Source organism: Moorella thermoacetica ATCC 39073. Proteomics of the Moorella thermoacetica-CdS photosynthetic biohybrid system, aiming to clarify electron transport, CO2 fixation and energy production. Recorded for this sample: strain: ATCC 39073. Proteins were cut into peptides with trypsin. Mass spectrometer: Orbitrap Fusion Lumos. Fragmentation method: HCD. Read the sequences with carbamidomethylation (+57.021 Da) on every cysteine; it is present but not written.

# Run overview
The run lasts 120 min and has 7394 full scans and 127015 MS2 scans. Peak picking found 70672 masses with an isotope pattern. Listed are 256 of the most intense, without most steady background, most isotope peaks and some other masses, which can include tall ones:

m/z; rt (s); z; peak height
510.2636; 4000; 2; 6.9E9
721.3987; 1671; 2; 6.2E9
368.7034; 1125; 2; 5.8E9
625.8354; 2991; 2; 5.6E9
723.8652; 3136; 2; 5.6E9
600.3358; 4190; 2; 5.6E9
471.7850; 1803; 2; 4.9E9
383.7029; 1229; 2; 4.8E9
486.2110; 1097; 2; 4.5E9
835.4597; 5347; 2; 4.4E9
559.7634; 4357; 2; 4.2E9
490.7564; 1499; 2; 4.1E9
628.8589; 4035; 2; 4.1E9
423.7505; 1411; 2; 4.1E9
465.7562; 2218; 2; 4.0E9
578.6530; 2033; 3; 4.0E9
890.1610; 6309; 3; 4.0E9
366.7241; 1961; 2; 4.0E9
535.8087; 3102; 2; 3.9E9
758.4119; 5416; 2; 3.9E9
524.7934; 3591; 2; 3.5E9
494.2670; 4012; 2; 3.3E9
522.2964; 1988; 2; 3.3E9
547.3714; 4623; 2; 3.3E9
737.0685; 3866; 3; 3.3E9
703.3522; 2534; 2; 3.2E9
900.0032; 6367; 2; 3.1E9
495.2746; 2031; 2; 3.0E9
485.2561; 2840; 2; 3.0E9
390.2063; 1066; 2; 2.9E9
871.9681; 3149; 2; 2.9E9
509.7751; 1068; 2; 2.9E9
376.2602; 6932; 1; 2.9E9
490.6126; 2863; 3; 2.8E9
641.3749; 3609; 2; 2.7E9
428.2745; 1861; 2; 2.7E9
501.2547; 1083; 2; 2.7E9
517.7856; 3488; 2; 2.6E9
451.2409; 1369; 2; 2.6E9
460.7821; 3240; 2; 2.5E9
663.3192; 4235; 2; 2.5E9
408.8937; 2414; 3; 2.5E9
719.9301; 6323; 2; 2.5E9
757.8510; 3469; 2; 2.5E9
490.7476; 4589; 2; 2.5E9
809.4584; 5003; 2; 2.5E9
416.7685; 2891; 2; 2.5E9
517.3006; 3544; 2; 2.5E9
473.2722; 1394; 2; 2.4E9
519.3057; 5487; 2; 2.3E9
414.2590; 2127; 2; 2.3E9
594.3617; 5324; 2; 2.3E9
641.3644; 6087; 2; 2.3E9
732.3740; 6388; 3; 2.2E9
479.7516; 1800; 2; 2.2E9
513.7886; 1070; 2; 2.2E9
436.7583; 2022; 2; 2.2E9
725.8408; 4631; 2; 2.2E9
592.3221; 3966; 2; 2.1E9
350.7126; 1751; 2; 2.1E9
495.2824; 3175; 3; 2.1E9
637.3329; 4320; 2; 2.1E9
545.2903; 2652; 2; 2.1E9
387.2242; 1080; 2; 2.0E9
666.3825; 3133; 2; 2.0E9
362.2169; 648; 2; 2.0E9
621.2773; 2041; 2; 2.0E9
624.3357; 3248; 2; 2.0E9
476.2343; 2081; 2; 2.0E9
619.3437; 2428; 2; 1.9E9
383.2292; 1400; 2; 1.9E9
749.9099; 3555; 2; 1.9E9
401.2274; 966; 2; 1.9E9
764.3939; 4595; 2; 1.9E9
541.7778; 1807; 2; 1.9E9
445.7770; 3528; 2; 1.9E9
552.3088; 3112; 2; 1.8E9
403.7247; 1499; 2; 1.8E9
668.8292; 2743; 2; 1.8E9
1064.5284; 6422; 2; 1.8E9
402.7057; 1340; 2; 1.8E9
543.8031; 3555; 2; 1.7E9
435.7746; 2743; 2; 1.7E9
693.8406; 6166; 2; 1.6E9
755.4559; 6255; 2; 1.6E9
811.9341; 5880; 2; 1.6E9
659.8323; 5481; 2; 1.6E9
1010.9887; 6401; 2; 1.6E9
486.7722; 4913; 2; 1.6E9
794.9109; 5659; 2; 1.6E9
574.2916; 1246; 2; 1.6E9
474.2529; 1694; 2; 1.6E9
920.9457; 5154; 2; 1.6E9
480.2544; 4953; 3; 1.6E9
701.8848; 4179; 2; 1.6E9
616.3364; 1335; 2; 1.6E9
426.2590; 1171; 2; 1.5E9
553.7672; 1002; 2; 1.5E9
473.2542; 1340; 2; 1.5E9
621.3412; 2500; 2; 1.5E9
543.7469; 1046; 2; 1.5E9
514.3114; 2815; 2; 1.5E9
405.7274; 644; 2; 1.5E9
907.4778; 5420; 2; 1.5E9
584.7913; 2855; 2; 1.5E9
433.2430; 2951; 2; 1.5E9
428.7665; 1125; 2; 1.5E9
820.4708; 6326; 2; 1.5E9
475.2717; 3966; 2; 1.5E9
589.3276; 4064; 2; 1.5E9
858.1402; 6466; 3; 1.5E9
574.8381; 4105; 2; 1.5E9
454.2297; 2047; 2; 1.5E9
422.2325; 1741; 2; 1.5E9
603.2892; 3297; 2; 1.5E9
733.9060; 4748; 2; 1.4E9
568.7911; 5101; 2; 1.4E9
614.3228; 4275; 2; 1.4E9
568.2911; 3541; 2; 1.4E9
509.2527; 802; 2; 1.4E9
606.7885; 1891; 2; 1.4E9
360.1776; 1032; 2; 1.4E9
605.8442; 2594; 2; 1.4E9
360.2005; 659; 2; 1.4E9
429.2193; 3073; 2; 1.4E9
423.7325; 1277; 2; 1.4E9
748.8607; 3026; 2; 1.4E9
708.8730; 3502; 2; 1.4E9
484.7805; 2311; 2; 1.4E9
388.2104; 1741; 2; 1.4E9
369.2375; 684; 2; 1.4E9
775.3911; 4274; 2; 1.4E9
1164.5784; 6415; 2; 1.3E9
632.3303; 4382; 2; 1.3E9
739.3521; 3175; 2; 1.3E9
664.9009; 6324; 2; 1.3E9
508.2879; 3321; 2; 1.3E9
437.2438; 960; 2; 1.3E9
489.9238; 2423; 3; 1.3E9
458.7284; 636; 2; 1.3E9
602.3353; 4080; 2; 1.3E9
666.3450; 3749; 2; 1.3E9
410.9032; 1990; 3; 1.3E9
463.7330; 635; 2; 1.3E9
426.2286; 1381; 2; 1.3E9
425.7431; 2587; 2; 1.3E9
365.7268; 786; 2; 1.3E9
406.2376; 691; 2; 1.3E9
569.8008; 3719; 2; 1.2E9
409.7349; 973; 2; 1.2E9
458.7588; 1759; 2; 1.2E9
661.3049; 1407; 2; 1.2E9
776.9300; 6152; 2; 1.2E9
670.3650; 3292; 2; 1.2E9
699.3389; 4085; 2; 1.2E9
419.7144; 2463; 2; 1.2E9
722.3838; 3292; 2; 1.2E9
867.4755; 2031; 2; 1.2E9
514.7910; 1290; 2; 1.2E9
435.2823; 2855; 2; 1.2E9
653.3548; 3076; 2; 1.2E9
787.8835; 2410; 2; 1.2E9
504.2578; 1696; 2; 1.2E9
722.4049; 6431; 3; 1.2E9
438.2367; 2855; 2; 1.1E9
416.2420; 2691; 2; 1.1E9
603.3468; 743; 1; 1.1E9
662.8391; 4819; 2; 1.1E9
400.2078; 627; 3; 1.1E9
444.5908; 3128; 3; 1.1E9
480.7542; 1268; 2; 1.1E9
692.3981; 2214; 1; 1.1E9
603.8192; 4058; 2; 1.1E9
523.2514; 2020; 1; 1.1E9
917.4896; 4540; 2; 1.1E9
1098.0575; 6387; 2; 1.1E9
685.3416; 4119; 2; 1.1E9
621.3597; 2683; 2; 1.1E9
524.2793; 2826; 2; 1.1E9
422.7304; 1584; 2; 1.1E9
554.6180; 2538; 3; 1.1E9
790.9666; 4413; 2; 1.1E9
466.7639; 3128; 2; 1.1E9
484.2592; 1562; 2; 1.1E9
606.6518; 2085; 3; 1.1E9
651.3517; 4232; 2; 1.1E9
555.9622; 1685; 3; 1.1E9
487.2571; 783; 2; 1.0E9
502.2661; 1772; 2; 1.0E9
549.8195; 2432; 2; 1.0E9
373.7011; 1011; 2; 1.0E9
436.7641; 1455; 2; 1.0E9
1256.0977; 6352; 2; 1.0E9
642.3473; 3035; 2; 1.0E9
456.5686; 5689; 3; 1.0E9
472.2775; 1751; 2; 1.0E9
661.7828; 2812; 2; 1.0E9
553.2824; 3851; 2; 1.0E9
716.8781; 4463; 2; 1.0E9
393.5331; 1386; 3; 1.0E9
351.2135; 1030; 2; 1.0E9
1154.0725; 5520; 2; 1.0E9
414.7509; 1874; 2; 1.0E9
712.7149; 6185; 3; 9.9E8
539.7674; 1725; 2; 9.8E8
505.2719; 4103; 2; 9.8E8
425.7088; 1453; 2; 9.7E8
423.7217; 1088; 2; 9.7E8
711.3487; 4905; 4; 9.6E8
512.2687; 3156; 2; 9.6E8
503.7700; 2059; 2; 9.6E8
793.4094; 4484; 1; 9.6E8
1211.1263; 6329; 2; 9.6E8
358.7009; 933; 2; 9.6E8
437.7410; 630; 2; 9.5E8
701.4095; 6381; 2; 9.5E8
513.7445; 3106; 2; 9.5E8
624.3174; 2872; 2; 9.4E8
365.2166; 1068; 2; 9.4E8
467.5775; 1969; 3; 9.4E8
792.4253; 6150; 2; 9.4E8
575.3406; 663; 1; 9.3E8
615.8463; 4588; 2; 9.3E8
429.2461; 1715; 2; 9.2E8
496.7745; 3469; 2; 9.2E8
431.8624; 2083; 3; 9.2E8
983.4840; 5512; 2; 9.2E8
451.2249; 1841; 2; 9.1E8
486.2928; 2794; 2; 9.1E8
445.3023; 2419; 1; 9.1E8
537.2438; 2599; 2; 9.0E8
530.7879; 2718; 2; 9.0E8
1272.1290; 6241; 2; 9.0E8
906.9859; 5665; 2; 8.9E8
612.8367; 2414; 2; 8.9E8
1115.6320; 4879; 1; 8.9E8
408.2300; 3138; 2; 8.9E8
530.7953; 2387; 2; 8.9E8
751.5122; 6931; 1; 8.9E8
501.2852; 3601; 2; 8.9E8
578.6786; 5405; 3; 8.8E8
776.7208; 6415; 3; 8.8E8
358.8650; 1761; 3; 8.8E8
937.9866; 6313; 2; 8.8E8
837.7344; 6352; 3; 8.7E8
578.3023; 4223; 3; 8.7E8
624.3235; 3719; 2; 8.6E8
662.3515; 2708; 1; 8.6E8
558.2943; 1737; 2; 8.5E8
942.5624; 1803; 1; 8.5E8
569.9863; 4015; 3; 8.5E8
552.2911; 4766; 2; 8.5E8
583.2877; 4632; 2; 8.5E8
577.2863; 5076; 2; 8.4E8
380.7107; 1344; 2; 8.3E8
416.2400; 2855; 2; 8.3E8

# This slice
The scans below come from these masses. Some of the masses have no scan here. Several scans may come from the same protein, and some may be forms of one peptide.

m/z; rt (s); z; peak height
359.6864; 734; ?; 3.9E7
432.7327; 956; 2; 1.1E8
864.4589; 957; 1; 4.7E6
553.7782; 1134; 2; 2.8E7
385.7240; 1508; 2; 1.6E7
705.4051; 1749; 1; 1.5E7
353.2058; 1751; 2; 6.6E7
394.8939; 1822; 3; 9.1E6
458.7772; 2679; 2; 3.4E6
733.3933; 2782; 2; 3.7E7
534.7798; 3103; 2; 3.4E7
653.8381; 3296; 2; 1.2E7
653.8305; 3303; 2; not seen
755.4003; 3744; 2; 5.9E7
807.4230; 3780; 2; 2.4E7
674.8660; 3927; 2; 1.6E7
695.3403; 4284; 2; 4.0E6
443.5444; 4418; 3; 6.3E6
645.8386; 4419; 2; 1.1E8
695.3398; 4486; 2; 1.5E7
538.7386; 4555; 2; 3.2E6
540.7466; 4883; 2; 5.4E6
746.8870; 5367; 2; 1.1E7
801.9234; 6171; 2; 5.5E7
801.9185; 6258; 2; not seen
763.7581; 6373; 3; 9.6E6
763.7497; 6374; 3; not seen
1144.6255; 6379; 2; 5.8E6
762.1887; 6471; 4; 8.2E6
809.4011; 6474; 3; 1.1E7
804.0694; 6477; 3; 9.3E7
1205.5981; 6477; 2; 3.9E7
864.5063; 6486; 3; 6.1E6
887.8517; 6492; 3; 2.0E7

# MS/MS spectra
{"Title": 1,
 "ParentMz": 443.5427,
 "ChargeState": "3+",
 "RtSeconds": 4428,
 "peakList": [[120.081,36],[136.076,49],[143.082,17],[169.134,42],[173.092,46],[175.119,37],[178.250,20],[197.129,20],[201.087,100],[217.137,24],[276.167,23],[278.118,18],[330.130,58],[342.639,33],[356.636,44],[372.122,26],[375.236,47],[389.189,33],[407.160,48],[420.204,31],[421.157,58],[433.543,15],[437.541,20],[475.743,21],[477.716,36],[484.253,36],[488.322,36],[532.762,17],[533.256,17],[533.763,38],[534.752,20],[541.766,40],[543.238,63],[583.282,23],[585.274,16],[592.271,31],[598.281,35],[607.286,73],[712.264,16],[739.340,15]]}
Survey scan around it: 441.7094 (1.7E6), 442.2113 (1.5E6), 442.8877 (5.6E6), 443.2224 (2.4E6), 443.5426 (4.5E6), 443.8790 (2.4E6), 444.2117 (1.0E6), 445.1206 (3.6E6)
ID: SMGVAVEELVTR plus a calcium ion in place of two protons (+37.947 Da), site not determined
Estimated probability: 0.40
Fragment assignments:
* 175.12 = y1
* 276.17 = y2
* 375.24 = y3
* 437.54 = prec-H2O 3+
* 488.32 = y4
* 712.26 = b7

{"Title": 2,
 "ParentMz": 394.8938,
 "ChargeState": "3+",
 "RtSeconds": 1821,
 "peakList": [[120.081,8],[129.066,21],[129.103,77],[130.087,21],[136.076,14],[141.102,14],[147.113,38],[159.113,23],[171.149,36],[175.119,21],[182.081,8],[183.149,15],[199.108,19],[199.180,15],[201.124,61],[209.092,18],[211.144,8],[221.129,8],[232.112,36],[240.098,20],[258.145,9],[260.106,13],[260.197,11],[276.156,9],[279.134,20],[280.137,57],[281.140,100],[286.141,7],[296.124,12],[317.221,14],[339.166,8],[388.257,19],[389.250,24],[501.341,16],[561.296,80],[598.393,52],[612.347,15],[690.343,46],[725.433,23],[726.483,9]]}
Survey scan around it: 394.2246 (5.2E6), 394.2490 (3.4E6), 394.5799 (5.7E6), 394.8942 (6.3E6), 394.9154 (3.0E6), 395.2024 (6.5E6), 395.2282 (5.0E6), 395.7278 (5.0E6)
ID: VVCVLTGHGLK
Estimated probability: 0.99
Fragment assignments:
* 129.10 = y1-H2O
* 130.09 = y1-NH3
* 147.11 = y1
* 159.11 = y3 2+
* 171.15 = a2
* 260.20 = y2
* 317.22 = y3
* 612.35 = y6
* 725.43 = y7
Probably mixed in: EQVVKPLAGLK, charge 3, m/z 394.58; its peaks: y4 388.26, y5 501.34, y6 598.39, y7 726.48

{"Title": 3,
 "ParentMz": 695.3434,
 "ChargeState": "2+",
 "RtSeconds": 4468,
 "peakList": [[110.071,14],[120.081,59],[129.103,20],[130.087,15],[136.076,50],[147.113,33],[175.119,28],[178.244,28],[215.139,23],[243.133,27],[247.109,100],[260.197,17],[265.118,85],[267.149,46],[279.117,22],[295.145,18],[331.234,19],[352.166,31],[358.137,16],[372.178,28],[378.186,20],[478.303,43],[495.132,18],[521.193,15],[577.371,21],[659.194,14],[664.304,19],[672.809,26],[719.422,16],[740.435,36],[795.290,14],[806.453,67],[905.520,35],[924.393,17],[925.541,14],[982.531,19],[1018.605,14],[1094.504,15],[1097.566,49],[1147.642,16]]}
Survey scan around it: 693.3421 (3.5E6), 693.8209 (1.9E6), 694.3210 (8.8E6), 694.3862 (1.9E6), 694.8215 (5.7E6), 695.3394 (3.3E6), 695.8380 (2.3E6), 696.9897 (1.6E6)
ID: EYN[+0.9840]GGQYVFAIK
Estimated probability: 0.90
Fragment assignments:
* 120.08 = immonium F
* 129.10 = y1-H2O
* 130.09 = y1-NH3
* 136.08 = immonium Y
* 147.11 = y1
* 260.20 = y2
* 265.12 = a2
* 331.23 = y3
* 358.14 = internal N[+0.9840]GGQ
* 478.30 = y4
* 577.37 = y5
* 740.44 = y6
* 795.29 = b7-H2O
* 982.53 = y9
* 1097.57 = y10

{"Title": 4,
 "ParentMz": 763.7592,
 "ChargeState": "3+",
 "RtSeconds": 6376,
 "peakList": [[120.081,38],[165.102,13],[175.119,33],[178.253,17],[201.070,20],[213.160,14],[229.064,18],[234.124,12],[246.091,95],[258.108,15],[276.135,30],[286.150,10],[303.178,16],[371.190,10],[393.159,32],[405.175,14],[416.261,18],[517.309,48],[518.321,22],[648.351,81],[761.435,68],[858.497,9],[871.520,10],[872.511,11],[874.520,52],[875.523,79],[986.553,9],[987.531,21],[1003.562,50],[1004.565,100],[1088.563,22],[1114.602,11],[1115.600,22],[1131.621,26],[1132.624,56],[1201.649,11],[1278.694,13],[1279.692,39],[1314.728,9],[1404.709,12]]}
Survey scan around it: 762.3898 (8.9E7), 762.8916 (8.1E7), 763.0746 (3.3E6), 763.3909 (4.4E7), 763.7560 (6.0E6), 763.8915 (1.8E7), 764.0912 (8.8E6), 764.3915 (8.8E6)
ID: LALYLTALAENQEELVQEIK as its M+1 isotope
Estimated probability: 0.55
Next best: IDYVAISDADTLKPLEKIAGR as its M+1 isotope (prob. 0.10)
Fragment assignments under the best match:
* 858.50 = y7
* 987.53 = y8
* 1115.60 = y9

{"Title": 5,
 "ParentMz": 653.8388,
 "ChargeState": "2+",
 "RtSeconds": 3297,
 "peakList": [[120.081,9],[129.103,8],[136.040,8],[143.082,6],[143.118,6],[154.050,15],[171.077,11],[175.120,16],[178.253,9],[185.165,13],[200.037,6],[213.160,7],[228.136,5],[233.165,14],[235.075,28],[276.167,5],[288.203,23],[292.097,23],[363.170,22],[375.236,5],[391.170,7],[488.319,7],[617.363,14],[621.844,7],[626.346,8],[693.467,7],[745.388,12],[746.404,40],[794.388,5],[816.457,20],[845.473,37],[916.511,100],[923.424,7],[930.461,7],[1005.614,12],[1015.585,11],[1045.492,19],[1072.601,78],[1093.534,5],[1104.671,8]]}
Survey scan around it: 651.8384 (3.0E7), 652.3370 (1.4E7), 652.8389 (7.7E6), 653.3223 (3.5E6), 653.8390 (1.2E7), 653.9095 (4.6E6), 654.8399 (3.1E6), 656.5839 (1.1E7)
ID: SM[+15.9949]GVAVEELVTR
Estimated probability: 0.99
Fragment assignments:
* 171.08 = b2-CH4SO
* 175.12 = y1
* 185.17 = internal LV-CO
* 213.16 = internal LV
* 228.14 = internal GVA
* 235.08 = b2
* 276.17 = y2
* 292.10 = b3
* 375.24 = y3
* 488.32 = y4
* 617.36 = y5
* 621.84 = prec-CH4SO 2+
* 746.40 = y6
* 845.47 = y7
* 916.51 = y8
* 1015.59 = y9
* 1072.60 = y10

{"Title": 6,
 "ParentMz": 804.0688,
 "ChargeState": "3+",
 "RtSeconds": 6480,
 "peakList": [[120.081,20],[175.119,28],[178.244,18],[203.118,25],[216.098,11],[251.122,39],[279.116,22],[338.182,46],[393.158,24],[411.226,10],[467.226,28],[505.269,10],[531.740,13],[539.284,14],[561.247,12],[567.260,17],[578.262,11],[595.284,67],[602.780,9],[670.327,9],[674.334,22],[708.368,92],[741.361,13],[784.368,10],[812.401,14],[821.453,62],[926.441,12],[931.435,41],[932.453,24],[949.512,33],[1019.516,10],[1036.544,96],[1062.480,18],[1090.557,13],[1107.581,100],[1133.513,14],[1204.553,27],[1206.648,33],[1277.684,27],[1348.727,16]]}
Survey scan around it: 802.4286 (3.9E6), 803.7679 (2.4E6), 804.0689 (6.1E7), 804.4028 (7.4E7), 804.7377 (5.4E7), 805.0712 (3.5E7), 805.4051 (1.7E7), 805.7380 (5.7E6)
ID: FMNPALEQMAAVASQLLQEYR
Estimated probability: 0.99
Fragment assignments:
* 120.08 = immonium F
* 175.12 = y1
* 216.10 = internal SQ
* 251.12 = a2
* 279.12 = b2
* 338.18 = y2
* 393.16 = b3
* 411.23 = y6 2+
* 467.23 = y3
* 539.28 = internal PALEQ
* 561.25 = b5
* 578.26 = y4-NH3
* 595.28 = y4
* 670.33 = internal PALEQM
* 674.33 = b6
* 708.37 = y5
* 821.45 = y6
* 931.44 = b8
* 949.51 = y7
* 1019.52 = y8-NH3
* 1036.54 = y8
* 1062.48 = b9
* 1090.56 = y9-NH3
* 1107.58 = y9
* 1133.51 = b10
* 1204.55 = b11
* 1206.65 = y10
* 1277.68 = y11
* 1348.73 = y12

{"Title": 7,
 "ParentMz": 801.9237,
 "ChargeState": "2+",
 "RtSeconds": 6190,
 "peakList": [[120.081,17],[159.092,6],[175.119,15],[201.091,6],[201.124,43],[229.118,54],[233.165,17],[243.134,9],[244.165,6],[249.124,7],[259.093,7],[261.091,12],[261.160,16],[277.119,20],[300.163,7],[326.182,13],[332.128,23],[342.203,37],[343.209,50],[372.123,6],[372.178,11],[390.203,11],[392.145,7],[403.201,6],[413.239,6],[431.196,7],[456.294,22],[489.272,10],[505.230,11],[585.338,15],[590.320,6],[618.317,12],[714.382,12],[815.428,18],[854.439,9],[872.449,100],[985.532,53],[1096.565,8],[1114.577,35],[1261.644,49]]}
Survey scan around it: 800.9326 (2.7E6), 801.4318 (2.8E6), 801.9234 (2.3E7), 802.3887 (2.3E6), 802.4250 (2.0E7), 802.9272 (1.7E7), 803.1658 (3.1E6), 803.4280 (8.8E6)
ID: DLIFEIGTEEIPAR
Estimated probability: 0.99
Fragment assignments:
* 120.08 = immonium F
* 175.12 = y1
* 201.12 = a2
* 229.12 = b2
* 233.17 = internal IF-CO
* 243.13 = internal EI
* 249.12 = internal FE-CO
* 259.09 = internal EE
* 261.16 = internal IF
* 277.12 = internal FE
* 326.18 = y3-NH3
* 342.20 = b3
* 343.21 = y3
* 372.18 = internal EEI
* 390.20 = internal IFE
* 456.29 = y4
* 489.27 = b4
* 585.34 = y5
* 590.32 = a5
* 618.32 = b5
* 714.38 = y6
* 815.43 = y7
* 854.44 = y8-H2O
* 872.45 = y8
* 985.53 = y9
* 1096.57 = y10-H2O
* 1114.58 = y10
* 1261.64 = y11

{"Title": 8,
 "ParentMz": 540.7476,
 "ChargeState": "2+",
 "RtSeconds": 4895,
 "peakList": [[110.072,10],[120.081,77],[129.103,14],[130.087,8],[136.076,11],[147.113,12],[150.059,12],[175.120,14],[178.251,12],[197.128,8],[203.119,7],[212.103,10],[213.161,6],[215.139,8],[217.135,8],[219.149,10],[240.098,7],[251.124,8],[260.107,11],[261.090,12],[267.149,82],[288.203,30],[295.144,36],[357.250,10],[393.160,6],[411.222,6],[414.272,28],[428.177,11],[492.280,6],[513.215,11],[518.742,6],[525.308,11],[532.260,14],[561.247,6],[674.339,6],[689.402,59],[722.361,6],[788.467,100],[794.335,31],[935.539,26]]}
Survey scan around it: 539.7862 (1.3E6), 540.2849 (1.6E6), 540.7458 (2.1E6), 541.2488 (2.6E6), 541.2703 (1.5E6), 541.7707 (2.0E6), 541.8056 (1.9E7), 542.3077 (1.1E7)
Compared with scan 6, this peptide measures about 1329.70 Da lighter. Recurring here: that scan's b3, b5 and b6.
ID: FMNPALEQM
Estimated probability: 0.80
Fragment assignments:
* 120.08 = immonium F
* 150.06 = y1
* 251.12 = a2
* 260.11 = y2-H2O
* 261.09 = y2-NH3
* 393.16 = b3
* 561.25 = b5
* 674.34 = b6

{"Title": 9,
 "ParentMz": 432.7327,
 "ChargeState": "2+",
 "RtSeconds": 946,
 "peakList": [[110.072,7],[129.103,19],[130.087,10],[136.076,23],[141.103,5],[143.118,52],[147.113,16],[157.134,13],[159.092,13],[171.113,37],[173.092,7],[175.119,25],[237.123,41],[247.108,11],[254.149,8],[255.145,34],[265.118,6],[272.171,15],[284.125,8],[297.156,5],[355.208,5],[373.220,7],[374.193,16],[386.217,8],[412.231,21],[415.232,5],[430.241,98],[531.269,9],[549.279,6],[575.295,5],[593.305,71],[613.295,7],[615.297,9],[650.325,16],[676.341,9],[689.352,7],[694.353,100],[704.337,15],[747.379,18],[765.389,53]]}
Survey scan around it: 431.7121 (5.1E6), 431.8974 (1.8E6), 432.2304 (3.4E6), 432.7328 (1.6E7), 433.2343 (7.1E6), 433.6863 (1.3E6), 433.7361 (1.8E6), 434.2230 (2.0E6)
ID: VATYGTPR
Estimated probability: 0.99
Fragment assignments:
* 136.08 = immonium Y
* 143.12 = a2
* 171.11 = b2
* 173.09 = internal AT
* 175.12 = y1
* 237.12 = internal TY-CO
* 247.11 = internal TY-H2O
* 254.15 = b3-H2O
* 255.15 = y2-NH3
* 265.12 = internal TY
* 272.17 = y2
* 297.16 = y5 2+
* 355.21 = y3-H2O
* 373.22 = y3
* 374.19 = y7-H2O 2+
* 412.23 = y4-H2O
* 430.24 = y4
* 575.30 = y5-H2O
* 676.34 = y6-H2O
* 694.35 = y6
* 747.38 = y7-H2O
* 765.39 = y7

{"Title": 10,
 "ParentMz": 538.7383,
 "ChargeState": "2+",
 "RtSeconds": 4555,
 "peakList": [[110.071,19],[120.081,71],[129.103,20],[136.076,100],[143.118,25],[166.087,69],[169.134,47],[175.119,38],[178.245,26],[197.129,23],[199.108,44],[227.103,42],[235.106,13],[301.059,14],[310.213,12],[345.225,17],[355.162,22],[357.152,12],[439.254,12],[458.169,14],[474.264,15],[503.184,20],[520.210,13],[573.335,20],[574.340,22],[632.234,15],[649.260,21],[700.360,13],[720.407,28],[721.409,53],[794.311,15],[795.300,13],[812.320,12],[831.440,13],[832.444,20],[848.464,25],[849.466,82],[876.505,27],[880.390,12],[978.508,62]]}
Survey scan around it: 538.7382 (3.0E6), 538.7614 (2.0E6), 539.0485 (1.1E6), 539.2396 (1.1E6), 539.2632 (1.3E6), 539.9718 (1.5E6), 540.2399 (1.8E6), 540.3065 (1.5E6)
ID: EYNGGQYVF
Estimated probability: 0.70
Fragment assignments:
* 120.08 = immonium F
* 136.08 = immonium Y
* 166.09 = y1
* 357.15 = internal NGGQ
* 503.18 = b5-H2O
* 632.23 = b6-NH3
* 649.26 = b6
* 794.31 = b7-H2O
* 795.30 = b7-NH3
* 812.32 = b7

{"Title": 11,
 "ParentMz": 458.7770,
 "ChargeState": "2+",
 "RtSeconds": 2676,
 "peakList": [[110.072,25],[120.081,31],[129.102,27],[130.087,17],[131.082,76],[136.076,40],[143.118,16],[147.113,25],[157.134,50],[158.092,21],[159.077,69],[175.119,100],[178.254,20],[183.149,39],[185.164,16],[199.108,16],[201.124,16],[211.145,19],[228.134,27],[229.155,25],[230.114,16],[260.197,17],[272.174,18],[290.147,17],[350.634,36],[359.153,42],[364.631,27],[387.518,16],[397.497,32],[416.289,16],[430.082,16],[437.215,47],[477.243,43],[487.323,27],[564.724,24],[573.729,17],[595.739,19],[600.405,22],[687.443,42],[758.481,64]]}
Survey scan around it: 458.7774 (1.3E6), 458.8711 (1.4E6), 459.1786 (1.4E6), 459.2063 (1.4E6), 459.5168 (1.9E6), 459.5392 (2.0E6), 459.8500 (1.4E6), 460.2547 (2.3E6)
ID: SAASLAGVLK
Estimated probability: 0.50
Next best: SAASLAGVIK (prob. 0.50)
Fragment assignments under the best match:
* 129.10 = y1-H2O
* 130.09 = y1-NH3
* 131.08 = a2
* 147.11 = y1
* 159.08 = b2
* 228.13 = internal AGV
* 230.11 = b3
* 260.20 = y2
* 416.29 = y4
* 487.32 = y5
* 600.41 = y6
* 687.44 = y7
* 758.48 = y8

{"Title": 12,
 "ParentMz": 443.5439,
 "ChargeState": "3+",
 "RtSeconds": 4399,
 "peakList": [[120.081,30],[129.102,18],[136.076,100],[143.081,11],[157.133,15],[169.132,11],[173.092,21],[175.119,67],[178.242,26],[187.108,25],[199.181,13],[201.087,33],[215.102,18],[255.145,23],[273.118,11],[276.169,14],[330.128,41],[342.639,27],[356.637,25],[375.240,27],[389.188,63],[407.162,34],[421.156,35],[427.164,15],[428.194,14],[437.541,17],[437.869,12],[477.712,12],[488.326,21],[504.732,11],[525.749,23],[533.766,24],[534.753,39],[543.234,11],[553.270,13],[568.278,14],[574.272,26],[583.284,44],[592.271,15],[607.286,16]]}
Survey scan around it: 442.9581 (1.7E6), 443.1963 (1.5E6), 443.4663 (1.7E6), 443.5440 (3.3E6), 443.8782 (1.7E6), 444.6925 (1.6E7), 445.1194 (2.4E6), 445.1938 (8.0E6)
ID: SMGVAVEELVTR plus a calcium ion in place of two protons (+37.947 Da), site not determined
Estimated probability: 0.40
Fragment assignments:
* 175.12 = y1
* 276.17 = y2
* 375.24 = y3
* 428.19 = b5-H2O
* 437.54 = prec-H2O 3+
* 437.87 = prec-NH3 3+
* 488.33 = y4

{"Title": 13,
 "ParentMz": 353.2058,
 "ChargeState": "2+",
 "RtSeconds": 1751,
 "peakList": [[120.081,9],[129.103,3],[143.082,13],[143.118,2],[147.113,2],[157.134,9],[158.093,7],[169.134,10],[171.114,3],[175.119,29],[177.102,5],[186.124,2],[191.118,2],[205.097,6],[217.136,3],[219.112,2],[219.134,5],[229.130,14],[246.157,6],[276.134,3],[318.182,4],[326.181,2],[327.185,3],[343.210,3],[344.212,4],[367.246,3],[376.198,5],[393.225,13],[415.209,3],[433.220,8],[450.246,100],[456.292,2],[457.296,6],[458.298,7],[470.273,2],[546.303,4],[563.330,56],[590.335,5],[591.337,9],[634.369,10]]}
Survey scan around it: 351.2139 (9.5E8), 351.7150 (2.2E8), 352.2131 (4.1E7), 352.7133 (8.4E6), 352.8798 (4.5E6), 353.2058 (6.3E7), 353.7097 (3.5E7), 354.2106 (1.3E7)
ID: AALGFAR
Estimated probability: 0.98
Fragment assignments:
* 120.08 = immonium F
* 143.08 = b2
* 143.12 = internal LG-CO
* 158.09 = y1-NH3
* 171.11 = internal LG
* 175.12 = y1
* 177.10 = internal GF-CO
* 191.12 = internal FA-CO
* 205.10 = internal GF
* 219.11 = internal FA
* 229.13 = y2-NH3
* 246.16 = y2
* 276.13 = internal GFA
* 318.18 = internal LGF
* 376.20 = y3-NH3
* 393.23 = y3
* 433.22 = y4-NH3
* 450.25 = y4
* 546.30 = y5-NH3
* 563.33 = y5
* 634.37 = y6

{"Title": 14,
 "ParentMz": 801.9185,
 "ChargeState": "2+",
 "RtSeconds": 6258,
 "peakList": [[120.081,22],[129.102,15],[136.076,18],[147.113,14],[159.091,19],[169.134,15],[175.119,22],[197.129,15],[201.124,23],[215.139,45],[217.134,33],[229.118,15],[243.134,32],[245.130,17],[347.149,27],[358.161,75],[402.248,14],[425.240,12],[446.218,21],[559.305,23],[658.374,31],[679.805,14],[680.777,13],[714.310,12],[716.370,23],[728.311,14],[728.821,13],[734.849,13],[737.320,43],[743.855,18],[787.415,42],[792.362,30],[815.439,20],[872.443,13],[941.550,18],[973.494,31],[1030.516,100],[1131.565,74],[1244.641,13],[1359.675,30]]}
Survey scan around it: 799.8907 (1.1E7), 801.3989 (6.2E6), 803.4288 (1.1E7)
The same precursor as scan 7. Shared peaks include scan 7's b2, y1, y7 and y8.
ID: DLIFEIGTEEIPAR
Estimated probability: 0.65
Fragment assignments:
* 120.08 = immonium F
* 175.12 = y1
* 201.12 = a2
* 229.12 = b2
* 815.44 = y7
* 872.44 = y8

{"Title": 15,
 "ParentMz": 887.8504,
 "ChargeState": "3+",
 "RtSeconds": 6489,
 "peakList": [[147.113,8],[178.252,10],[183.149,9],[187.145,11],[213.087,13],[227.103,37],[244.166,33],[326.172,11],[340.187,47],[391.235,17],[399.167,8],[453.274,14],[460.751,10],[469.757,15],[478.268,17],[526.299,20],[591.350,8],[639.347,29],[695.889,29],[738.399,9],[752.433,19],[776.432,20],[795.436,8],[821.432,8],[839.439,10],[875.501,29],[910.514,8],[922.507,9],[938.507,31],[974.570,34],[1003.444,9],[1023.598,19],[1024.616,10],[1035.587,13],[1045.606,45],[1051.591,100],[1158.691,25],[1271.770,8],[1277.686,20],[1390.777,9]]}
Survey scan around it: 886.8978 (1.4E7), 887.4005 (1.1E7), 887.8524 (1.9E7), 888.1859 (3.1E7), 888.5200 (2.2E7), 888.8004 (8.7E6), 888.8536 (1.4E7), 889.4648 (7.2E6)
ID: EQGRPAVTVLPELLLAVVNALSFPK
Estimated probability: 0.99
Fragment assignments:
* 147.11 = y1
* 227.10 = internal PE
* 244.17 = y2
* 340.19 = internal LPE
* 391.24 = y3
* 453.27 = internal LPEL
* 460.75 = b9-H2O 2+
* 469.76 = b9 2+
* 478.27 = y4
* 526.30 = b10 2+
* 591.35 = y5
* 639.35 = b12 2+
* 695.89 = b13 2+
* 752.43 = b14 2+
* 776.43 = y7
* 821.43 = b8-H2O
* 839.44 = b8
* 875.50 = y8
* 910.51 = a9
* 938.51 = b9
* 974.57 = y9
* 1023.60 = a10
* 1045.61 = y10
* 1051.59 = b10
* 1158.69 = y11
* 1271.77 = y12
* 1277.69 = b12
* 1390.78 = b13

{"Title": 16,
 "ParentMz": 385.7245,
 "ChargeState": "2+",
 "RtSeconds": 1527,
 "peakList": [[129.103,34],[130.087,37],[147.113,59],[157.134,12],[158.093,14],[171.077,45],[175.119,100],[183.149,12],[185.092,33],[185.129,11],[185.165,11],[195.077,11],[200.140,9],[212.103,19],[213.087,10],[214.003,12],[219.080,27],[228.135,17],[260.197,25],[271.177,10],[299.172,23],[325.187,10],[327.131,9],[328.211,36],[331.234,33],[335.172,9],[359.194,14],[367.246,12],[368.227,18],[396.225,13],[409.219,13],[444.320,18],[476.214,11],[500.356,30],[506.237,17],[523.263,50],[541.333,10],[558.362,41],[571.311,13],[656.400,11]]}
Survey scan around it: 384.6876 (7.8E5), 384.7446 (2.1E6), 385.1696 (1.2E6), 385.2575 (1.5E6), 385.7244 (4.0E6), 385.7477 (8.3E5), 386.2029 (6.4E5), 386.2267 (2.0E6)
ID: DPNIAIK
Estimated probability: 0.99
Fragment assignments:
* 129.10 = y1-H2O
* 130.09 = y1-NH3
* 147.11 = y1
* 185.09 = a2
* 195.08 = b2-H2O
* 213.09 = b2
* 260.20 = y2
* 299.17 = internal NIA
* 325.19 = internal PNI
* 327.13 = b3
* 328.21 = y6 2+
* 331.23 = y3
* 396.23 = internal PNIA
* 444.32 = y4
* 541.33 = y5-NH3
* 558.36 = y5

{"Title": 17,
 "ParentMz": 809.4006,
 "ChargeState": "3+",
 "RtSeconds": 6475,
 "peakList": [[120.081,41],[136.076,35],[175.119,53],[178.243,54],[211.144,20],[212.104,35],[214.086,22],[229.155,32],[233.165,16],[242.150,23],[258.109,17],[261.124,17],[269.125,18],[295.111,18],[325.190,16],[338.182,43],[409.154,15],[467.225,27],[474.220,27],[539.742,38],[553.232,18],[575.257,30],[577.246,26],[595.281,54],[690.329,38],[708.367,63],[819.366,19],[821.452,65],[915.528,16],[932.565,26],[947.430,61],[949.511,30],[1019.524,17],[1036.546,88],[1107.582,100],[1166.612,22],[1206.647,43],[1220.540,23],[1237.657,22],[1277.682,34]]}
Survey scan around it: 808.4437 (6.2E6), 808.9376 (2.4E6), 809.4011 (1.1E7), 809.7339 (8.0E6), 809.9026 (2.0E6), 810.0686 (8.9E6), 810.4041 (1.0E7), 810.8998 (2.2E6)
Relative to scan 6, this peptide measures about 16.00 Da heavier. Shared peaks include scan 6's y4, y5, y6, y7, y8, y9, y10 and y11. Moved by the same mass: that scan's b2 to 295.11, b3 to 409.15, b5 to 577.25, b6 to 690.33, b8 to 947.43.
ID: FM[+15.9949]NPALEQMAAVASQLLQEYR
Estimated probability: 0.99
Fragment assignments:
* 120.08 = immonium F
* 136.08 = immonium Y
* 175.12 = y1
* 212.10 = internal NP
* 242.15 = internal QL
* 258.11 = internal EQ
* 295.11 = b2
* 338.18 = y2
* 409.15 = b3
* 467.23 = y3
* 577.25 = b5
* 595.28 = y4
* 690.33 = b6
* 708.37 = y5
* 819.37 = b7
* 821.45 = y6
* 947.43 = b8
* 949.51 = y7
* 1019.52 = y8-NH3
* 1036.55 = y8
* 1107.58 = y9
* 1206.65 = y10
* 1220.54 = b11
* 1277.68 = y11

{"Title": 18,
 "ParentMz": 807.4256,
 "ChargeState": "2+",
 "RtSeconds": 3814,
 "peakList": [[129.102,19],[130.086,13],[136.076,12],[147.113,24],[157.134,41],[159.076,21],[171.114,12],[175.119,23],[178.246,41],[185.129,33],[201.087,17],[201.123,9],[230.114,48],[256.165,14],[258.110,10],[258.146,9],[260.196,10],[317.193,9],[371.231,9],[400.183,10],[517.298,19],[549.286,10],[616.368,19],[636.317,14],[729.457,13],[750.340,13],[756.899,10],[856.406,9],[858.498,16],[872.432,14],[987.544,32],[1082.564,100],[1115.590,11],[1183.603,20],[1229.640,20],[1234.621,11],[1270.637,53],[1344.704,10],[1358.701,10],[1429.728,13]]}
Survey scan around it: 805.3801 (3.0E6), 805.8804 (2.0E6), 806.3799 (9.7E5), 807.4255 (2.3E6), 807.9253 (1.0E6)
ID: ALAENQEELVQEIK
Estimated probability: 0.99
Fragment assignments:
* 129.10 = y1-H2O
* 130.09 = y1-NH3
* 147.11 = y1
* 157.13 = a2
* 185.13 = b2
* 256.17 = b3
* 260.20 = y2
* 371.23 = y3-H2O
* 517.30 = y4
* 549.29 = y9-H2O 2+
* 616.37 = y5
* 729.46 = y6
* 858.50 = y7
* 987.54 = y8
* 1115.59 = y9
* 1229.64 = y10
* 1358.70 = y11
* 1429.73 = y12

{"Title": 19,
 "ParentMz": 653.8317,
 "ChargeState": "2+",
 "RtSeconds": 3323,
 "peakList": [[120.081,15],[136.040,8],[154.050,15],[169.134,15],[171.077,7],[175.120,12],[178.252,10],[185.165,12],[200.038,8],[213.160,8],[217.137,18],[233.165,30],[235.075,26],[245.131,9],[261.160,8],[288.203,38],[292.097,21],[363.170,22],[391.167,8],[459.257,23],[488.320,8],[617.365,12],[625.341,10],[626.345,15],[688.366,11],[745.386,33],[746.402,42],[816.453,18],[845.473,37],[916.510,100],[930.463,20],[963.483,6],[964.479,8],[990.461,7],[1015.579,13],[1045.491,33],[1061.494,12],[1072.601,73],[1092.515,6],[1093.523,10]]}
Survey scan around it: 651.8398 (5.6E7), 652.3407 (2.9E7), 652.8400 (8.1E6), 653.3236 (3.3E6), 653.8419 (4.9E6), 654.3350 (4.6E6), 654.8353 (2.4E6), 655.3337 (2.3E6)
Same precursor as scan 5 and at about the same time. The peaks in common include scan 5's y1, y4, y5, y6, y7, y8, y9 and y10.
ID: SM[+15.9949]GVAVEELVTR
Estimated probability: 0.90
Fragment assignments:
* 171.08 = b2-CH4SO
* 175.12 = y1
* 185.17 = internal LV-CO
* 213.16 = internal LV
* 235.08 = b2
* 292.10 = b3
* 363.17 = a4
* 391.17 = b4
* 488.32 = y4
* 617.37 = y5
* 746.40 = y6
* 845.47 = y7
* 916.51 = y8
* 1015.58 = y9
* 1072.60 = y10

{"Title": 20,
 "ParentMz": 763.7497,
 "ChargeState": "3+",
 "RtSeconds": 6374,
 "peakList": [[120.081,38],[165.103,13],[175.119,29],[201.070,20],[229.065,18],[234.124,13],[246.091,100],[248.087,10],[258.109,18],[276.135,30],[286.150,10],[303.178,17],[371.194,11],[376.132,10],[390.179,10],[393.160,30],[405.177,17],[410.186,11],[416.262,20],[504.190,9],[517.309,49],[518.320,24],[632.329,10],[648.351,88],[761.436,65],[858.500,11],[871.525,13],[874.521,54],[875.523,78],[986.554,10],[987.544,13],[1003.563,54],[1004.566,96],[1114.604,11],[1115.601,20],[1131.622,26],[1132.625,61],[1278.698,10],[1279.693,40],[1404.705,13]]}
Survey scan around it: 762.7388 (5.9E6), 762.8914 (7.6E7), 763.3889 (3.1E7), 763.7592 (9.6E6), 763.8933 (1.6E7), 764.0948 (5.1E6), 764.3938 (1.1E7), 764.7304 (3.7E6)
ID: LALYLTALAENQEELVQEIK as its M+1 isotope
Estimated probability: 0.45
Next best: LALYLTALAEN[+0.9840]QEELVQEIK (prob. 0.15)
Fragment assignments under the best match:
* 858.50 = y7
* 987.54 = y8
* 1115.60 = y9

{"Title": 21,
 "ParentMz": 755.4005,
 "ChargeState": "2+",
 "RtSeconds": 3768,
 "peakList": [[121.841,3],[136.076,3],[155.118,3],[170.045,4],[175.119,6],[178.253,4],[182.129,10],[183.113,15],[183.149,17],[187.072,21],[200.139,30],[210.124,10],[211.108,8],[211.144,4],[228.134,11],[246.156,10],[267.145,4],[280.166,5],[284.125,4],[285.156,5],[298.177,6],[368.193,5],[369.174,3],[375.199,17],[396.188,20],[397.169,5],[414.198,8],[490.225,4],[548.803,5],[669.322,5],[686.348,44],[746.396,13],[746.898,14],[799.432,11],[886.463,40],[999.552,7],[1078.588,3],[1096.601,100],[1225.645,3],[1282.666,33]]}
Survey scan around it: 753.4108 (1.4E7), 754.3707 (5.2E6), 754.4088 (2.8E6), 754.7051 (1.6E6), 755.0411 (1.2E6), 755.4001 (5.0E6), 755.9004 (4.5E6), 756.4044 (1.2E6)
ID: QVGEPISLPVDEAR
Estimated probability: 0.99
Fragment assignments:
* 175.12 = y1
* 183.15 = internal PI-CO
* 187.07 = internal GE
* 200.14 = a2
* 210.12 = b2-H2O
* 211.11 = b2-NH3
* 211.14 = internal PI
* 228.13 = b2
* 246.16 = y2
* 267.15 = b3-H2O
* 280.17 = internal PIS-H2O
* 284.13 = internal GEP
* 285.16 = b3
* 298.18 = internal PIS
* 375.20 = y3
* 396.19 = b4-H2O
* 397.17 = b4-NH3
* 414.20 = b4
* 490.23 = y4
* 548.80 = y10 2+
* 669.32 = y6-NH3
* 686.35 = y6
* 746.40 = prec-H2O 2+
* 746.90 = prec-H2O 2+ iso1
* 799.43 = y7
* 886.46 = y8
* 999.55 = y9
* 1078.59 = y10-H2O
* 1096.60 = y10
* 1225.65 = y11
* 1282.67 = y12

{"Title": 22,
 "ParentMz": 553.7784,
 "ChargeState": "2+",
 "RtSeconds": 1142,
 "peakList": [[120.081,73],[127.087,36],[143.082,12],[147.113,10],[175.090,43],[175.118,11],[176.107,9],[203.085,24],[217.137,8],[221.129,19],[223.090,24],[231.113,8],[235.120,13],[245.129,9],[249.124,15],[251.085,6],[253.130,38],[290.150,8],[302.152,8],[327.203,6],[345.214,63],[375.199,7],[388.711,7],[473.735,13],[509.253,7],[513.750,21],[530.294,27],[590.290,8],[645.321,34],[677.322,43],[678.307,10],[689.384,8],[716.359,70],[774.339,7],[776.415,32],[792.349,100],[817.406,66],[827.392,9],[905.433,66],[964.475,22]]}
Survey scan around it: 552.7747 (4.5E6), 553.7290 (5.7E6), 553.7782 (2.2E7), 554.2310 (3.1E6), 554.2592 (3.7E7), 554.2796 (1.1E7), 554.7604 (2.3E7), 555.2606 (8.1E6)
ID: AAFTADGQPTK
Estimated probability: 0.99
Fragment assignments:
* 120.08 = immonium F
* 143.08 = b2
* 147.11 = y1
* 221.13 = internal FT-CO
* 231.11 = internal FT-H2O
* 249.12 = internal FT
* 290.15 = b3
* 327.20 = y3-H2O
* 345.21 = y3
* 473.74 = y9-H2O 2+
* 509.25 = y10-H2O 2+
* 530.29 = y5
* 645.32 = y6
* 716.36 = y7
* 817.41 = y8
* 964.48 = y9

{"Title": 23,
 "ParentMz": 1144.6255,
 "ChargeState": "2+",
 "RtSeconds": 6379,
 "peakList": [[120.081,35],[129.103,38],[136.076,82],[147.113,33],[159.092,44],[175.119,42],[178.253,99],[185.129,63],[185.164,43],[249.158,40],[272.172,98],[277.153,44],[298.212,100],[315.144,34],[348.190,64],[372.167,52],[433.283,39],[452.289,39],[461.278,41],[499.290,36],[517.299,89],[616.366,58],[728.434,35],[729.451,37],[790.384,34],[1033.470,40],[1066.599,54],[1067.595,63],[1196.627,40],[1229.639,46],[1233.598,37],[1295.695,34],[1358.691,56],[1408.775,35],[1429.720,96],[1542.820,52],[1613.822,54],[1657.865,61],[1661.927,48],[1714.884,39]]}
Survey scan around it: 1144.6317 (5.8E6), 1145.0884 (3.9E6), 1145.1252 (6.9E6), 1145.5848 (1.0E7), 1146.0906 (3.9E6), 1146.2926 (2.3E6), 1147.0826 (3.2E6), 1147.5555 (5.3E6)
Compared with scan 18, this peptide measures about 674.40 Da heavier. Shared peaks include scan 18's y1, y4, y5, y6, y10, y11 and y12.
ID: LALYLTALAENQEELVQEIK
Estimated probability: 0.99
Fragment assignments:
* 129.10 = y1-H2O
* 136.08 = immonium Y
* 147.11 = y1
* 185.13 = b2
* 249.16 = internal LY-CO
* 277.15 = internal LY
* 298.21 = b3
* 348.19 = internal ALY
* 433.28 = a4
* 461.28 = b4
* 499.29 = y4-H2O
* 517.30 = y4
* 616.37 = y5
* 728.43 = b7-H2O
* 729.45 = y6
* 1229.64 = y10
* 1358.69 = y11
* 1429.72 = y12
* 1542.82 = y13
* 1613.82 = y14
* 1714.88 = y15
Probably mixed in: WQGLFPTILTVDQGQAGWSGK, charge 2, m/z 1145.09; its peaks: b2 315.14, b3 372.17, y8 790.38, y10 1033.47, y16 1657.87

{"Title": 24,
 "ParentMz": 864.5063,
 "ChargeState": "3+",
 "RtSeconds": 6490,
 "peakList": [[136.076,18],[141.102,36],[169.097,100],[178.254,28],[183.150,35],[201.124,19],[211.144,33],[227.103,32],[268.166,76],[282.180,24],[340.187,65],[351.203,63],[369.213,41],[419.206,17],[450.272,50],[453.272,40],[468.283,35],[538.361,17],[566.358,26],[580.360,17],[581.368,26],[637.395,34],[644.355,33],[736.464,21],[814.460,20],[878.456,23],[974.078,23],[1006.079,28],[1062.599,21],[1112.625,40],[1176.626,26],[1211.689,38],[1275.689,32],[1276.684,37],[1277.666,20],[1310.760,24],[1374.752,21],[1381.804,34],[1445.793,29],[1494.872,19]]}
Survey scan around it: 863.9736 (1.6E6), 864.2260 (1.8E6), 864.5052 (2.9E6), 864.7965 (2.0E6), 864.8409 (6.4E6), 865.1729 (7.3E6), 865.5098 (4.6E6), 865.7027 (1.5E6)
ID: PAVTVLPELLLAVVNALSFPKPM[+15.9949]R
Estimated probability: 0.99
Fragment assignments:
* 141.10 = a2
* 169.10 = b2
* 183.15 = internal LP-CO
* 201.12 = internal VT
* 211.14 = internal LP
* 227.10 = internal PE
* 268.17 = b3
* 340.19 = internal LPE
* 351.20 = b4-H2O
* 369.21 = b4
* 419.21 = y3
* 450.27 = b5-H2O
* 453.27 = internal LPEL
* 468.28 = b5
* 566.36 = internal PELLL
* 580.36 = y5-CH4SO
* 581.37 = b6
* 637.40 = internal PELLLA
* 644.36 = y5
* 814.46 = y7-CH4SO
* 878.46 = y7
* 974.08 = y18-CH4SO 2+
* 1006.08 = y18 2+
* 1112.63 = y10-CH4SO
* 1176.63 = y10
* 1211.69 = y11-CH4SO
* 1275.69 = y11
* 1276.68 = y11 iso1
* 1310.76 = y12-CH4SO
* 1374.75 = y12
* 1381.80 = y13-CH4SO
* 1445.79 = y13
* 1494.87 = y14-CH4SO

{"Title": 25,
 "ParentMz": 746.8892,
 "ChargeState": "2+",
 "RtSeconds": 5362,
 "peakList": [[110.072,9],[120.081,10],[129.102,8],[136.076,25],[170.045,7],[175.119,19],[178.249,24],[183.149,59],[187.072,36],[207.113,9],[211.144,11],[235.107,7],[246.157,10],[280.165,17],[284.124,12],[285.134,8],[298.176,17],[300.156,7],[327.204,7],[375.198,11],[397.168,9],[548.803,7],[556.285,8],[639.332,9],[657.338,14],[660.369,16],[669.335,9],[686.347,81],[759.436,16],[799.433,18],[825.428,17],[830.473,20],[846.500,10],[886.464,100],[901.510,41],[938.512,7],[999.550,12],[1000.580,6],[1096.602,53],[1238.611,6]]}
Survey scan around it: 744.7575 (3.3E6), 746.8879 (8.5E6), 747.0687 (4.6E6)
Compared with scan 21, this peptide measures about 17.02 Da lighter. Recurring here: that scan's y2, y3, y6, y7, y8, y9, y10 and y10 2+. Shifted by that mass: scan 21's b4 to 397.17.
ID: [-17.0265]-QVGEPISLPVDEAR
Estimated probability: 0.99
Fragment assignments:
* 175.12 = y1
* 183.15 = internal PI-CO
* 187.07 = internal GE
* 211.14 = internal PI
* 246.16 = y2
* 280.17 = internal PIS-H2O
* 284.12 = internal GEP
* 298.18 = internal PIS
* 375.20 = y3
* 397.17 = b4
* 548.80 = y10 2+
* 686.35 = y6
* 799.43 = y7
* 886.46 = y8
* 999.55 = y9
* 1096.60 = y10

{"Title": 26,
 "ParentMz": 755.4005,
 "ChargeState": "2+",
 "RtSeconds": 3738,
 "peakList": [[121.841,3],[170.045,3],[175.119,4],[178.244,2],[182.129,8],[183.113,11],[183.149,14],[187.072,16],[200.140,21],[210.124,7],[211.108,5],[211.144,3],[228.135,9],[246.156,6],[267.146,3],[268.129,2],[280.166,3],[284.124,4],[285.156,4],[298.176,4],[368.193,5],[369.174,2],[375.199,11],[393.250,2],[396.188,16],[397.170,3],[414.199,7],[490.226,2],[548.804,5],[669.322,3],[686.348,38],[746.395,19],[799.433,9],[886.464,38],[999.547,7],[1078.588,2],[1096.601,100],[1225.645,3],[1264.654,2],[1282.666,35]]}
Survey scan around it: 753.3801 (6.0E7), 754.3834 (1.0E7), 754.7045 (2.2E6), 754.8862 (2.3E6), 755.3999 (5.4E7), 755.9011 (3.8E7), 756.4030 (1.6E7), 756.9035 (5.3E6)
Same precursor as scan 21 and at about the same time. Shared peaks include that scan's y6, y7, y8, y9, y10, y10 2+, y11 and y12.
ID: QVGEPISLPVDEAR
Estimated probability: 0.99
Fragment assignments:
* 175.12 = y1
* 183.15 = internal PI-CO
* 187.07 = internal GE
* 200.14 = a2
* 210.12 = b2-H2O
* 211.11 = b2-NH3
* 211.14 = internal PI
* 228.14 = b2
* 246.16 = y2
* 267.15 = b3-H2O
* 268.13 = b3-NH3
* 280.17 = internal PIS-H2O
* 284.12 = internal GEP
* 285.16 = b3
* 298.18 = internal PIS
* 375.20 = y3
* 396.19 = b4-H2O
* 397.17 = b4-NH3
* 414.20 = b4
* 490.23 = y4
* 548.80 = y10 2+
* 669.32 = y6-NH3
* 686.35 = y6
* 746.40 = prec-H2O 2+
* 799.43 = y7
* 886.46 = y8
* 999.55 = y9
* 1078.59 = y10-H2O
* 1096.60 = y10
* 1225.65 = y11
* 1264.65 = b12
* 1282.67 = y12

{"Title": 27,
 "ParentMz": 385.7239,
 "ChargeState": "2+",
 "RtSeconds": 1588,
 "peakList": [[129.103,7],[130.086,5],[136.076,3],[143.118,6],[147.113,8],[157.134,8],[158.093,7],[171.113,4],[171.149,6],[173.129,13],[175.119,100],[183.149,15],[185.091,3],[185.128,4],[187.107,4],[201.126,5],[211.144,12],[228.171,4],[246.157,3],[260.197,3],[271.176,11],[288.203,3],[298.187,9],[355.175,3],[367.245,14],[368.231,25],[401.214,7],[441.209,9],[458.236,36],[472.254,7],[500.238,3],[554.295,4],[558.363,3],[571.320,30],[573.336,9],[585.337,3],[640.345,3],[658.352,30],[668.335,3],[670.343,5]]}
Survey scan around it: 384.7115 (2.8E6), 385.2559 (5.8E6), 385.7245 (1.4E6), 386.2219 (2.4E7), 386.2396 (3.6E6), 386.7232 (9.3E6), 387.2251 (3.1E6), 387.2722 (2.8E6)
The same precursor as scan 16. Shared peaks include that scan's y1, y2 and y5.
ID: DPNIAIK
Estimated probability: 0.90
Fragment assignments:
* 129.10 = y1-H2O
* 130.09 = y1-NH3
* 147.11 = y1
* 185.09 = a2
* 260.20 = y2
* 271.18 = y5-NH3 2+
* 558.36 = y5

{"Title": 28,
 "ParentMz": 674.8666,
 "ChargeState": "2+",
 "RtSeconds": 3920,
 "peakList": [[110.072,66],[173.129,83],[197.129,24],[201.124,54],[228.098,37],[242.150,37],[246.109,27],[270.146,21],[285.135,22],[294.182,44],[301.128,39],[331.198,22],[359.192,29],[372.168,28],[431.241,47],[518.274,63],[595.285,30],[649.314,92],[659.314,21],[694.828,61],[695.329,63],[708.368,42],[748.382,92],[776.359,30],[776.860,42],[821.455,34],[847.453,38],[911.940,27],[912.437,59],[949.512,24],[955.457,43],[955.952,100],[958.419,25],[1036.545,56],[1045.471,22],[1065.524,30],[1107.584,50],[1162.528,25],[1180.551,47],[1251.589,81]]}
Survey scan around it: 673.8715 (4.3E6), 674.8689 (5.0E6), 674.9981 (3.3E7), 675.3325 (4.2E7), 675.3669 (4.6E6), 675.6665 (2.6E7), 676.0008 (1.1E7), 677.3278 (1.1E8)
Against scan 6, the neutral mass is about 1061.47 Da lighter. Shared peaks include scan 6's y4, y5, y6, y7, y8 and y9.
ID: AAVASQLLQEYR
Estimated probability: 0.99
Fragment assignments:
* 242.15 = b3
* 595.29 = y4
* 708.37 = y5
* 821.46 = y6
* 949.51 = y7
* 1036.55 = y8
* 1107.58 = y9

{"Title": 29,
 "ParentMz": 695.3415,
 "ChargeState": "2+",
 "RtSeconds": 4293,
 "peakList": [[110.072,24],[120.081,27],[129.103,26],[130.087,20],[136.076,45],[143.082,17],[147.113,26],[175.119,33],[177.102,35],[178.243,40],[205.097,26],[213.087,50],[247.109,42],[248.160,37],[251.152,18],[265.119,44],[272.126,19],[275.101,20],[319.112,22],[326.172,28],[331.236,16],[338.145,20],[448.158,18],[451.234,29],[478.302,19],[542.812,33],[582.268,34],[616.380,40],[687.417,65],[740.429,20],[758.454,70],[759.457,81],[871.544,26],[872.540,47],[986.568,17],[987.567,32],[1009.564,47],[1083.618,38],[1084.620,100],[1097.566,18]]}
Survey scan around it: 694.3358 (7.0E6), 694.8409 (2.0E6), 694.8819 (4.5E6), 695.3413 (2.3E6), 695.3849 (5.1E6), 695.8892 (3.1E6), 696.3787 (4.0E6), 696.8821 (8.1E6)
The same precursor as scan 3, but 3 min earlier. Recurring here: that scan's y1, y3, y4, y6 and y10.
ID: EYN[+0.9840]GGQYVFAIK
Estimated probability: 0.70
Fragment assignments:
* 120.08 = immonium F
* 129.10 = y1-H2O
* 130.09 = y1-NH3
* 136.08 = immonium Y
* 147.11 = y1
* 265.12 = a2
* 275.10 = b2-H2O
* 331.24 = y3
* 478.30 = y4
* 740.43 = y6
* 1097.57 = y10

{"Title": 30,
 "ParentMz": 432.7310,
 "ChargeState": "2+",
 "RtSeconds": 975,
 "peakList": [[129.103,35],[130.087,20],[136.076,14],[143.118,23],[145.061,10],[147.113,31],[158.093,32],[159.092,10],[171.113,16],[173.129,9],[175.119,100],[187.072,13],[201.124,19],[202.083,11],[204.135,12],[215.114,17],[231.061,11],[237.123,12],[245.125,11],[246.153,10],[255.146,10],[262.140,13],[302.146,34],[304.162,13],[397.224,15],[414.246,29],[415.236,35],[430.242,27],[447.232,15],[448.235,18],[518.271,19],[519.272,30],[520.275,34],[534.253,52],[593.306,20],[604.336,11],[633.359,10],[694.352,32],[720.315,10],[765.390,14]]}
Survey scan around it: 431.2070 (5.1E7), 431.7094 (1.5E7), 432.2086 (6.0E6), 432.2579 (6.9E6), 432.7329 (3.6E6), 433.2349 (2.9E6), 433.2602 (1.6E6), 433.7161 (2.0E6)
Same precursor as scan 9 and at about the same time. Shared peaks include scan 9's b2, y1, y4, y6 and y7.
ID: VATYGTPR
Estimated probability: 0.99
Fragment assignments:
* 136.08 = immonium Y
* 143.12 = a2
* 158.09 = y1-NH3
* 171.11 = b2
* 175.12 = y1
* 255.15 = y2-NH3
* 430.24 = y4
* 593.31 = y5
* 694.35 = y6
* 765.39 = y7

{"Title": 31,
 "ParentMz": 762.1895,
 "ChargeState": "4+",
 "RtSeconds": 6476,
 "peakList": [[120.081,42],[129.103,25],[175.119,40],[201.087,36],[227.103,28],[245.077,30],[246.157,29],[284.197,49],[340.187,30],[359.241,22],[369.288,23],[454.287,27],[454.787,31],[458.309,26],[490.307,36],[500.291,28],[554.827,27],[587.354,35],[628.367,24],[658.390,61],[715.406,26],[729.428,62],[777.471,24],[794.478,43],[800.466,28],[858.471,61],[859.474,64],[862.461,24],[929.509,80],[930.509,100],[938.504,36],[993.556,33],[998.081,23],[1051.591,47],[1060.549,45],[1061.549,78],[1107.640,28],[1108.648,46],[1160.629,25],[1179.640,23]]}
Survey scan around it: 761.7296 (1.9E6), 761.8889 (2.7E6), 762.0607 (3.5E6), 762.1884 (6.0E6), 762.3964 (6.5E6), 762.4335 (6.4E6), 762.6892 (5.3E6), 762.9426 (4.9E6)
Compared with scan 15, this peptide measures about 384.20 Da heavier. The peaks in common include scan 15's b9 and b10. Moved by the same mass: scan 15's y2 to 628.37 (y5 here), y4 to 862.46 (y7 here), y7 to 1160.63 (y10 here).
ID: EQGRPAVTVLPELLLAVVNALSFPKPMR
Estimated probability: 0.90
Fragment assignments:
* 120.08 = immonium F
* 175.12 = y1
* 284.20 = internal LAV
* 340.19 = internal LPE
* 628.37 = y5
* 715.41 = y13 2+
* 800.47 = b15-NH3 2+
* 862.46 = y7
* 938.50 = b9
* 998.08 = y18 2+
* 1051.59 = b10
* 1160.63 = y10
Probably mixed in: EIKPAAAIIAEIMAEAAEVIAR, charge 3, m/z 760.76; its peaks: y2 246.16, y3 359.24, y4 458.31, y5 587.35, y6 658.39, y7 729.43, b8 794.48, y8 858.47, y9 929.51, y10 1060.55, b11 1107.64

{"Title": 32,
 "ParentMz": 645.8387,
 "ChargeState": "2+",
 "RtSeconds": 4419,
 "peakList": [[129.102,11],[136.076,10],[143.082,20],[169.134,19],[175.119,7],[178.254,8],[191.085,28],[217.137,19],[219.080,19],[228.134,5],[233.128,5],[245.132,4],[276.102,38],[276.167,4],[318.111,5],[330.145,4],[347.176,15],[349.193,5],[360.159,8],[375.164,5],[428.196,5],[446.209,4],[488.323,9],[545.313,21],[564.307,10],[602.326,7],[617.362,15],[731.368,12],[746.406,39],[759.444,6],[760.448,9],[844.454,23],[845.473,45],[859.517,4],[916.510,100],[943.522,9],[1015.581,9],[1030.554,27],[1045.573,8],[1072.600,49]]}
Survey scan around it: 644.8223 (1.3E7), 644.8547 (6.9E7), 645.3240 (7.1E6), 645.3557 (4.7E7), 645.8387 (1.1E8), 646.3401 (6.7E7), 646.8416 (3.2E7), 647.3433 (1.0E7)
Against scan 19, the neutral mass is about 15.99 Da lighter. The peaks in common include that scan's y1, y4, y5, y6, y7, y8, y9 and y10.
ID: SMGVAVEELVTR
Estimated probability: 0.99
Fragment assignments:
* 175.12 = y1
* 191.09 = a2
* 219.08 = b2
* 228.13 = internal GVA
* 276.10 = b3
* 276.17 = y2
* 428.20 = b5-H2O
* 446.21 = b5
* 488.32 = y4
* 602.33 = y11 2+
* 617.36 = y5
* 746.41 = y6
* 845.47 = y7
* 916.51 = y8
* 1015.58 = y9
* 1072.60 = y10
Probably mixed in: IMDAVTIPVMAK, charge 2, m/z 644.85; its peaks: b2 245.13, y3 349.19, b3 360.16, y5 545.31, y7 759.44

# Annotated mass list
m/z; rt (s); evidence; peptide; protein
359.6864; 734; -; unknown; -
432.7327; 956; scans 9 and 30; VATYGTPR; glyS
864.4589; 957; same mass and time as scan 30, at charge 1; VATYGTPR; glyS
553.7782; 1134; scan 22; AAFTADGQPTK; glyS
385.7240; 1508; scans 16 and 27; DPNIAIK; Threonine synthase (Q2RIX0)
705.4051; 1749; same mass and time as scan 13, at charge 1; AALGFAR; glyS
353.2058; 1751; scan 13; AALGFAR; glyS
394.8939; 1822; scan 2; VVCVLTGHGLK; Threonine synthase (Q2RIX0)
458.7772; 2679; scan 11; SAASLAGVLK (I or L uncertain); Threonine synthase (Q2RIX0)
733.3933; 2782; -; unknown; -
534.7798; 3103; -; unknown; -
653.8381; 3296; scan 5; SM[+15.9949]GVAVEELVTR; glyS
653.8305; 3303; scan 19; SM[+15.9949]GVAVEELVTR; glyS
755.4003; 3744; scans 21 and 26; QVGEPISLPVDEAR; Threonine synthase (Q2RIX0)
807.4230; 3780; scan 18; ALAENQEELVQEIK; glyS
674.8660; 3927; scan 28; AAVASQLLQEYR; glyS
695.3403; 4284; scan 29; EYN[+0.9840]GGQYVFAIK (uncertain); glyS, if the peptide is right
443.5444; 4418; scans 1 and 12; SMGVAVEELVTR + a calcium ion in place of two protons (+37.947 Da) (site open) (only a guess); glyS, if the peptide is right
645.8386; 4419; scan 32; SMGVAVEELVTR; glyS
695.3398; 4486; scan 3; EYN[+0.9840]GGQYVFAIK; glyS
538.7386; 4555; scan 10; EYNGGQYVF (uncertain); glyS, if the peptide is right
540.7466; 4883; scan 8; FMNPALEQM (uncertain); glyS, if the peptide is right
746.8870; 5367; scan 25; [-17.0265]-QVGEPISLPVDEAR; Threonine synthase (Q2RIX0)
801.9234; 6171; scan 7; DLIFEIGTEEIPAR; glyS
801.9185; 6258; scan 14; DLIFEIGTEEIPAR (uncertain); glyS, if the peptide is right
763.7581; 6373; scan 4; LALYLTALAENQEELVQEIK as its M+1 isotope (uncertain); glyS, if the peptide is right
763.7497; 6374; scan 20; LALYLTALAENQEELVQEIK as its M+1 isotope (only a guess); glyS, if the peptide is right
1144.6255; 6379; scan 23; LALYLTALAENQEELVQEIK; glyS
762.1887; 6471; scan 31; EQGRPAVTVLPELLLAVVNALSFPKPMR; glyS
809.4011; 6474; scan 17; FM[+15.9949]NPALEQMAAVASQLLQEYR; glyS
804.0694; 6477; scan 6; FMNPALEQMAAVASQLLQEYR; glyS
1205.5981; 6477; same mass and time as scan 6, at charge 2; FMNPALEQMAAVASQLLQEYR; glyS
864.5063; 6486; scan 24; PAVTVLPELLLAVVNALSFPKPM[+15.9949]R; glyS
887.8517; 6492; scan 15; EQGRPAVTVLPELLLAVVNALSFPK; glyS

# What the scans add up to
- Scans 2, 11, 16, 21, 25, 26 and 27: 4 peptides of Threonine synthase (Moth_1306, Q2RIX0). These scans cover residues 289-298 and 311-342 of its 348 residues.
- Scans 3, 5, 6, 7, 9, 13, 15, 17, 18, 19, 22, 23, 24, 28, 30, 31 and 32: 13 peptides of Glycine--tRNA ligase beta subunit (glyS, Q2RKV5). These scans cover residues 4-38, 44-51, 53-72, 78-119 and 121-148 of its 694 residues. Scans 1, 4, 8, 10, 12, 14, 20 and 29 may belong here too.